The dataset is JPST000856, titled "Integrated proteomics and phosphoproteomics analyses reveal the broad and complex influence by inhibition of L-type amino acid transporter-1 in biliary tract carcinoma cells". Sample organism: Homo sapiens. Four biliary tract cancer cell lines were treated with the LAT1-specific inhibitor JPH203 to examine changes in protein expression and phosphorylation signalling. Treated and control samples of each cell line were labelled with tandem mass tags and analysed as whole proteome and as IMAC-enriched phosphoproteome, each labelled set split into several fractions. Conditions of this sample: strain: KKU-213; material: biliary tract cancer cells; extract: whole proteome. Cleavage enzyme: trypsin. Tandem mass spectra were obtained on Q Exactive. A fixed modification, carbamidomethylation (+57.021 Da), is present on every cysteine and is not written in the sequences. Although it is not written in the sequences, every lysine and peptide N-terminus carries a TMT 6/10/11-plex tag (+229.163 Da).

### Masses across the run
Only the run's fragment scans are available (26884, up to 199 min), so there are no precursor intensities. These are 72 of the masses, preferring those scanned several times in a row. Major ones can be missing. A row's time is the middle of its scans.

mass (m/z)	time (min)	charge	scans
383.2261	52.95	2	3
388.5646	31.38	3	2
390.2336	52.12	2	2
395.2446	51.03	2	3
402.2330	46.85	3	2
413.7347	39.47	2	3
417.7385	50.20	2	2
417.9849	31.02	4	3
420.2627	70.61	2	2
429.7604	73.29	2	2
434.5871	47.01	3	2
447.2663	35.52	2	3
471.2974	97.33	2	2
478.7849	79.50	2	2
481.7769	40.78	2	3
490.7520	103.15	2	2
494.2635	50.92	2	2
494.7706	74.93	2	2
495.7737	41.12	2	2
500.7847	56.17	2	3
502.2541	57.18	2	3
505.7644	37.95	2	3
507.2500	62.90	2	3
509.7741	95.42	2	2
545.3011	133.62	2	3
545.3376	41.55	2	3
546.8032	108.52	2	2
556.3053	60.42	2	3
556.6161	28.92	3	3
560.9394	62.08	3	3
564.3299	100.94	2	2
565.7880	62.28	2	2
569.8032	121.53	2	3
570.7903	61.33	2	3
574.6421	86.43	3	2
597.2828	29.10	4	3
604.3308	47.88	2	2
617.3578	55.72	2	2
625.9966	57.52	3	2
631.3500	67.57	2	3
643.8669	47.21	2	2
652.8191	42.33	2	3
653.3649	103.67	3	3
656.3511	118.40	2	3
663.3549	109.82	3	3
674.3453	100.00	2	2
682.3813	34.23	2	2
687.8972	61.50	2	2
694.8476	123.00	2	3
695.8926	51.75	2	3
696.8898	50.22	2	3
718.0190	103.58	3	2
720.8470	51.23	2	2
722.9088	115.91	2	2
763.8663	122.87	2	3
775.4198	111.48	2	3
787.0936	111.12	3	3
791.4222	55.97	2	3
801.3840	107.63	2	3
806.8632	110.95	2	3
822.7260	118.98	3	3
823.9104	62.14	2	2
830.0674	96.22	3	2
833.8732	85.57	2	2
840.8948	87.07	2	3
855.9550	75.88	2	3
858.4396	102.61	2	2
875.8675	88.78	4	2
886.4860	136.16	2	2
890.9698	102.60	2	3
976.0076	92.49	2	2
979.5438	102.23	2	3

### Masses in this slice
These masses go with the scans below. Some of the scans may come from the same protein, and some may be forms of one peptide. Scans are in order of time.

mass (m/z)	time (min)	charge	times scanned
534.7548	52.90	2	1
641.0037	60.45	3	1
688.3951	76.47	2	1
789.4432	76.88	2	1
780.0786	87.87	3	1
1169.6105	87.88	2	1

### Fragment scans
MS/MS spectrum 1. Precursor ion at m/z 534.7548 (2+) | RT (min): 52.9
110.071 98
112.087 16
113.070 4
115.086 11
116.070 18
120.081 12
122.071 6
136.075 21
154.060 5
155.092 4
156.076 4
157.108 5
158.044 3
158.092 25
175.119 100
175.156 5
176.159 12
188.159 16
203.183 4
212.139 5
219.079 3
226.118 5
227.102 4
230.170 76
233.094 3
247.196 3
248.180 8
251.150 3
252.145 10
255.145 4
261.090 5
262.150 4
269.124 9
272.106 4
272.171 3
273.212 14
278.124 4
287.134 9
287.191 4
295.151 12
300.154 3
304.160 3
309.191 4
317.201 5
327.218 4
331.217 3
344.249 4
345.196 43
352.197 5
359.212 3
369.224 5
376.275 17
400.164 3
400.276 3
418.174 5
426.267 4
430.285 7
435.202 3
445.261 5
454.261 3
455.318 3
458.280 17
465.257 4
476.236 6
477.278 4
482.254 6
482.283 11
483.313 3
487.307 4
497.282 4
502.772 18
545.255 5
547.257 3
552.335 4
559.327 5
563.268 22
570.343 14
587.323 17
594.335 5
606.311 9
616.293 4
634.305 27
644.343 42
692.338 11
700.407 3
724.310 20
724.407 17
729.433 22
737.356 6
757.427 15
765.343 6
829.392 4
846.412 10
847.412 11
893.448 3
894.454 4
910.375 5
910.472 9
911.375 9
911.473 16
Matches:
#1 N[Deamidated]MSAMER	99%
Protein: Actin-related protein 2/3 complex subunit 1A (ARPC1A, Q92747)
Identified fragments: 112.087 is R-NH3 immonium | 157.108 is y1-H2O | 158.092 is y1-NH3 | 175.119 is y1 | 230.170 is tag ion | 287.134 is y2-NH3 | 304.160 is y2 | 317.201 is a1 | 345.196 is b1 | 418.174 is y3-NH3 | 435.202 is y3 | 476.236 is b2 | 545.255 is b3-H2O | 563.268 is b3 | 606.311 is a4 | 616.293 is b4-H2O | 634.305 is b4 | 724.310 is y6 | 737.356 is a5 | 765.343 is b5

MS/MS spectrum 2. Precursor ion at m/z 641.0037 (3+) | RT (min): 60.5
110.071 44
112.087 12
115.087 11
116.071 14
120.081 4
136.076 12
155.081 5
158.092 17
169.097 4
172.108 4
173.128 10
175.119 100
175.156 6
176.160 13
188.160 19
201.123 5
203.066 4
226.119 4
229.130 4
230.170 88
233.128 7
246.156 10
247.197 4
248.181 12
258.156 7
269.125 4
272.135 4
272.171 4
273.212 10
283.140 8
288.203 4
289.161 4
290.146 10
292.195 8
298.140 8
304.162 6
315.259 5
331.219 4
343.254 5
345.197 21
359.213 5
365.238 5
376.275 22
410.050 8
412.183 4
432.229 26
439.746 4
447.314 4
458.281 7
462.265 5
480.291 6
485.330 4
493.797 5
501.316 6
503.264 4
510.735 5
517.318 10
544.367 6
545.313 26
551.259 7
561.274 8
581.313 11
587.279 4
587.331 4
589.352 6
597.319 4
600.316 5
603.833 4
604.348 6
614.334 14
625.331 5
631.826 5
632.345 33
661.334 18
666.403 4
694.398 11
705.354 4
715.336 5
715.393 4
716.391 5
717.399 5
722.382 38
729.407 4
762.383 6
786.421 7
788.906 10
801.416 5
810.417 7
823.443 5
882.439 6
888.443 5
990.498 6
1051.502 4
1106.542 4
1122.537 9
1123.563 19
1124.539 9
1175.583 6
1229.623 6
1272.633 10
Matches:
#1 DSLSPGQERPYSTVR	99%
Protein: Proline-, glutamic acid- and leucine-rich protein 1 (PELP1, Q8IZL8)
Identified fragments: 112.087 is R-NH3 immonium | 136.076 is Y immonium | 158.092 is y1-NH3 | 175.119 is y1 | 230.170 is tag ion | 283.140 is internal PGQ | 304.162 is y5-H2O++ | 345.197 is b1 | 412.183 is internal PGQE | 432.229 is b2 | 439.746 is y7++ | 462.265 is y4 | 517.318 is a3 | 545.313 is b3 | 600.316 is b9++ | 604.348 is a4 | 614.334 is b4-H2O | 625.331 is y5 | 632.345 is b4 | 705.354 is y6-NH3 | 722.382 is y6 | 786.421 is b6 | 788.906 is y14++ | 990.498 is y8-NH3 | 1175.583 is y10-NH3 | 1272.633 is y11-NH3
Probable second peptide in the scan: YSTLPAEDR (2+), giving 290.146 is y2 | 581.313 is b3 | 587.279 is y5 | 694.398 is b4 | 888.443 is y8

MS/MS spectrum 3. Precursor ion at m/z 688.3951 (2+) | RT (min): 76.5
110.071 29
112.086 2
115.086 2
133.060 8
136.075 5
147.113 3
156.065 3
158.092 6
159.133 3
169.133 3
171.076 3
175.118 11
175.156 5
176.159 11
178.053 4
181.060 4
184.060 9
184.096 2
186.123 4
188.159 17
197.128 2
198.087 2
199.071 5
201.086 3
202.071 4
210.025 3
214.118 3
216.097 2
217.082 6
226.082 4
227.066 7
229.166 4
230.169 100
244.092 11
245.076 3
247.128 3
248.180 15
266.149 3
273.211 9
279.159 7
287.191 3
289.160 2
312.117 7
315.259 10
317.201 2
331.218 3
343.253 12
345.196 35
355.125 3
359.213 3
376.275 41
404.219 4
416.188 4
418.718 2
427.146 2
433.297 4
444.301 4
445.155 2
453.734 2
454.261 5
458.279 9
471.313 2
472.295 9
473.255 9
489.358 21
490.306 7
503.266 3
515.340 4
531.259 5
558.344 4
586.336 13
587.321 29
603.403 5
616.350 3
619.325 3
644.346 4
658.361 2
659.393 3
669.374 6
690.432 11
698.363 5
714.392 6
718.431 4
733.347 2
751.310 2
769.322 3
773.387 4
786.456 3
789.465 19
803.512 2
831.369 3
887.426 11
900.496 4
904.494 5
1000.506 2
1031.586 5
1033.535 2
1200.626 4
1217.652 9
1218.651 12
Matches:
#1 LEN[Deamidated]AGGDLK	99%
Protein: GMP synthase [glutamine-hydrolyzing] (GMPS, P49915)
Identified fragments: 230.169 is tag ion | 244.092 is internal N[Deamidated]AG | 315.259 is a1 | 343.253 is b1 | 376.275 is y1 | 444.301 is a2 | 472.295 is b2 | 489.358 is y2 | 587.321 is b3 | 658.361 is b4 | 718.431 is y5 | 789.465 is y6 | 887.426 is b7 | 904.494 is y7 | 1000.506 is b8 | 1033.535 is y8

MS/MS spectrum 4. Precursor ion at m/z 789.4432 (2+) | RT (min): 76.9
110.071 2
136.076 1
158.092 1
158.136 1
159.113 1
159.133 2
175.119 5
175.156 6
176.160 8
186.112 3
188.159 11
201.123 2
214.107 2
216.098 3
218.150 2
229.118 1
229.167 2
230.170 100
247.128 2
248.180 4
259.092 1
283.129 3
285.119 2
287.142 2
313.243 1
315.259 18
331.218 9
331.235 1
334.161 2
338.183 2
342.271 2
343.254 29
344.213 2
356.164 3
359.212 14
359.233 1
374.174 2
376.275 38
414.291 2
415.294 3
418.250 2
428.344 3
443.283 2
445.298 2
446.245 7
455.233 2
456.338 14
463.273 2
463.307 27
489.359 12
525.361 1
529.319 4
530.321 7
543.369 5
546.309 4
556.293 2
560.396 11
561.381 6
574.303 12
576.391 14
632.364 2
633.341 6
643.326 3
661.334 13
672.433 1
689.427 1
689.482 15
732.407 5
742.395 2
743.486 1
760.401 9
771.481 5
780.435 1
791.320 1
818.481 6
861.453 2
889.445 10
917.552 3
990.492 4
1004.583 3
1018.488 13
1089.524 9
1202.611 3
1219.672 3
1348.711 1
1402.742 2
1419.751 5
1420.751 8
Matches:
#1 ESQSVEEALK	99%
Protein: GMP synthase [glutamine-hydrolyzing] (GMPS, P49915)
Identified fragments: 230.170 is tag ion | 331.218 is a1 | 359.212 is b1 | 376.275 is y1 | 418.250 is a2 | 446.245 is b2 | 489.359 is y2 | 543.369 is y3-NH3 | 546.309 is a3 | 556.293 is b3-H2O | 560.396 is y3 | 574.303 is b3 | 633.341 is a4 | 643.326 is b4-H2O | 661.334 is b4 | 732.407 is a5 | 742.395 is b5-H2O | 760.401 is b5 | 780.435 is precursor-H2O++ | 818.481 is y5 | 861.453 is a6 | 889.445 is b6 | 917.552 is y6 | 990.492 is a7 | 1004.583 is y7 | 1018.488 is b7 | 1089.524 is b8 | 1202.611 is b9 | 1219.672 is y9

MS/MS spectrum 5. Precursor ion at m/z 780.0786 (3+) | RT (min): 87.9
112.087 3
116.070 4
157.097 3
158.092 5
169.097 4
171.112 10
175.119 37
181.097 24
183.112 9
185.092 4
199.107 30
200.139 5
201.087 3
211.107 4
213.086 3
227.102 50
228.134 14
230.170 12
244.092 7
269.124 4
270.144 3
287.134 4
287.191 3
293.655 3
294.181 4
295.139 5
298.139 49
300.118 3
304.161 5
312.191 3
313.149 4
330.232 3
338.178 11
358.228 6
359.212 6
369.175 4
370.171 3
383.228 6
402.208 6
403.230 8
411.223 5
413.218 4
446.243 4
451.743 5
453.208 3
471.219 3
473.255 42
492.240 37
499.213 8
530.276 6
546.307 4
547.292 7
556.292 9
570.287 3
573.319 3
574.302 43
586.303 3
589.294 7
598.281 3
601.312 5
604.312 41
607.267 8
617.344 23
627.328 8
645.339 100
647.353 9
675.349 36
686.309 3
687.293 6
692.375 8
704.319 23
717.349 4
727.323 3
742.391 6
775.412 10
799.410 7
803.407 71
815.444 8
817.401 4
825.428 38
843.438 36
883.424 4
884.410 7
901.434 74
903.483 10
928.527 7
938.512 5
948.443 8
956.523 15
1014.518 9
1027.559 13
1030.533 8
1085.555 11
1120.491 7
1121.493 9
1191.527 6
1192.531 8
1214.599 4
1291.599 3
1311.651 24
Matches:
#1 GADTAPTLAPEALPSQGEVER	90%
Protein: Proline-, glutamic acid- and leucine-rich protein 1 (PELP1, Q8IZL8)
Identified fragments: 112.087 is R-NH3 immonium | 157.097 is internal PS-CO | 158.092 is y1-NH3 | 169.097 is internal AP | 171.112 is internal PT-CO | 175.119 is y1 | 181.097 is internal PT-H2O | 185.092 is internal PS | 199.107 is internal PT | 201.087 is internal EA | 227.102 is internal PE | 230.170 is tag ion | 270.144 is internal TAP | 287.134 is y2-NH3 | 287.191 is b1 | 294.181 is internal PTL-H2O | 295.139 is internal PSQ-H2O | 298.139 is internal APE | 304.161 is y2 | 312.191 is internal PTL | 313.149 is internal PSQ | 330.232 is a2 | 358.228 is b2 | 369.175 is internal APEA | 370.171 is internal PSQG | 383.228 is internal APTL | 403.230 is y3 | 411.223 is internal LAPE | 473.255 is b3 | 499.213 is internal PSQGE | 546.307 is a4 | 556.292 is b4-H2O | 574.302 is b4 | 589.294 is y5 | 598.281 is internal PSQGEV | 617.344 is a5 | 627.328 is b5-H2O | 645.339 is b5 | 717.349 is y6 | 742.391 is b6 | 815.444 is a7 | 825.428 is b7-H2O | 843.438 is b7 | 883.424 is y8-H2O | 884.410 is y8-NH3 | 901.434 is y8 | 928.527 is a8 | 938.512 is b8-H2O | 956.523 is b8 | 1014.518 is y9 | 1027.559 is b9 | 1085.555 is y10 | 1214.599 is y11 | 1311.651 is y12

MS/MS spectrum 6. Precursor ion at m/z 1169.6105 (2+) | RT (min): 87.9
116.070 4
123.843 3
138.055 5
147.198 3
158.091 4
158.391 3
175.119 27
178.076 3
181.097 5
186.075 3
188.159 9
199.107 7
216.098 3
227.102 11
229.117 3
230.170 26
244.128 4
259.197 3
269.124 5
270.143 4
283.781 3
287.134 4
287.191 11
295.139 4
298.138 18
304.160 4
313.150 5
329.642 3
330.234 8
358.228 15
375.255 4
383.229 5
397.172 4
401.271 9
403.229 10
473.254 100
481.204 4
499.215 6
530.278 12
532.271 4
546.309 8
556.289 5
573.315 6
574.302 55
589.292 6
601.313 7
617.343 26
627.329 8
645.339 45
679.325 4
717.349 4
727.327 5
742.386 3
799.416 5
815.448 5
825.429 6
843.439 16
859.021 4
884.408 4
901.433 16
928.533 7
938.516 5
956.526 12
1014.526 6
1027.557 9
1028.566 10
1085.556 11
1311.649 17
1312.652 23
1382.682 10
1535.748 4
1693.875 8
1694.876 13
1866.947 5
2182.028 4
Same neutral mass as scan 5, in a different charge state and at about the same time. Recurring here: that scan's y2, y3, y5, y6, y8, y9, y10 and y12.
Matches:
#1 GADTAPTLAPEALPSQGEVER	99%
Protein: Proline-, glutamic acid- and leucine-rich protein 1 (PELP1, Q8IZL8)
Identified fragments: 158.091 is y1-NH3 | 175.119 is y1 | 181.097 is internal PT-H2O | 199.107 is internal PT | 216.098 is internal SQ | 227.102 is internal PE | 229.117 is internal EV | 230.170 is tag ion | 259.197 is a1 | 270.143 is internal TAP | 287.134 is y2-NH3 | 287.191 is b1 | 295.139 is internal PSQ-H2O | 298.138 is internal APE | 304.160 is y2 | 313.150 is internal PSQ | 330.234 is a2 | 358.228 is b2 | 383.229 is internal APTL | 403.229 is y3 | 473.254 is b3 | 499.215 is internal PSQGE | 532.271 is y4 | 546.309 is a4 | 556.289 is b4-H2O | 574.302 is b4 | 589.292 is y5 | 617.343 is a5 | 627.329 is b5-H2O | 645.339 is b5 | 717.349 is y6 | 742.386 is b6 | 815.448 is a7 | 825.429 is b7-H2O | 843.439 is b7 | 884.408 is y8-NH3 | 901.433 is y8 | 928.533 is a8 | 938.516 is b8-H2O | 956.526 is b8 | 1014.526 is y9 | 1027.557 is b9 | 1028.566 is b9 iso1 | 1085.556 is y10 | 1311.649 is y12 | 1312.652 is y12 iso1 | 1382.682 is y13 | 1693.875 is y16 | 1694.876 is y16 iso1

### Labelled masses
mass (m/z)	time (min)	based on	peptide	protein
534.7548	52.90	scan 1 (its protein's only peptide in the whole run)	N[Deamidated]MSAMER	ARPC1A (rests on one peptide)
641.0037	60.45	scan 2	DSLSPGQERPYSTVR	PELP1
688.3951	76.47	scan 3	LEN[Deamidated]AGGDLK	GMPS
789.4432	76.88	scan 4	ESQSVEEALK	GMPS
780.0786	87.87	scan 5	GADTAPTLAPEALPSQGEVER	PELP1
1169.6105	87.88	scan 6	GADTAPTLAPEALPSQGEVER	PELP1

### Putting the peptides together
- Scans 2, 5 and 6: 2 peptides of Proline-, glutamic acid- and leucine-rich protein 1 (PELP1, Q8IZL8). These scans cover residues 414-428 and 1019-1039 of its 1130 residues.
- Scans 3 and 4: 2 peptides of GMP synthase [glutamine-hydrolyzing] (GMPS, P49915). These scans cover residues 10-18 and 279-288 of its 693 residues.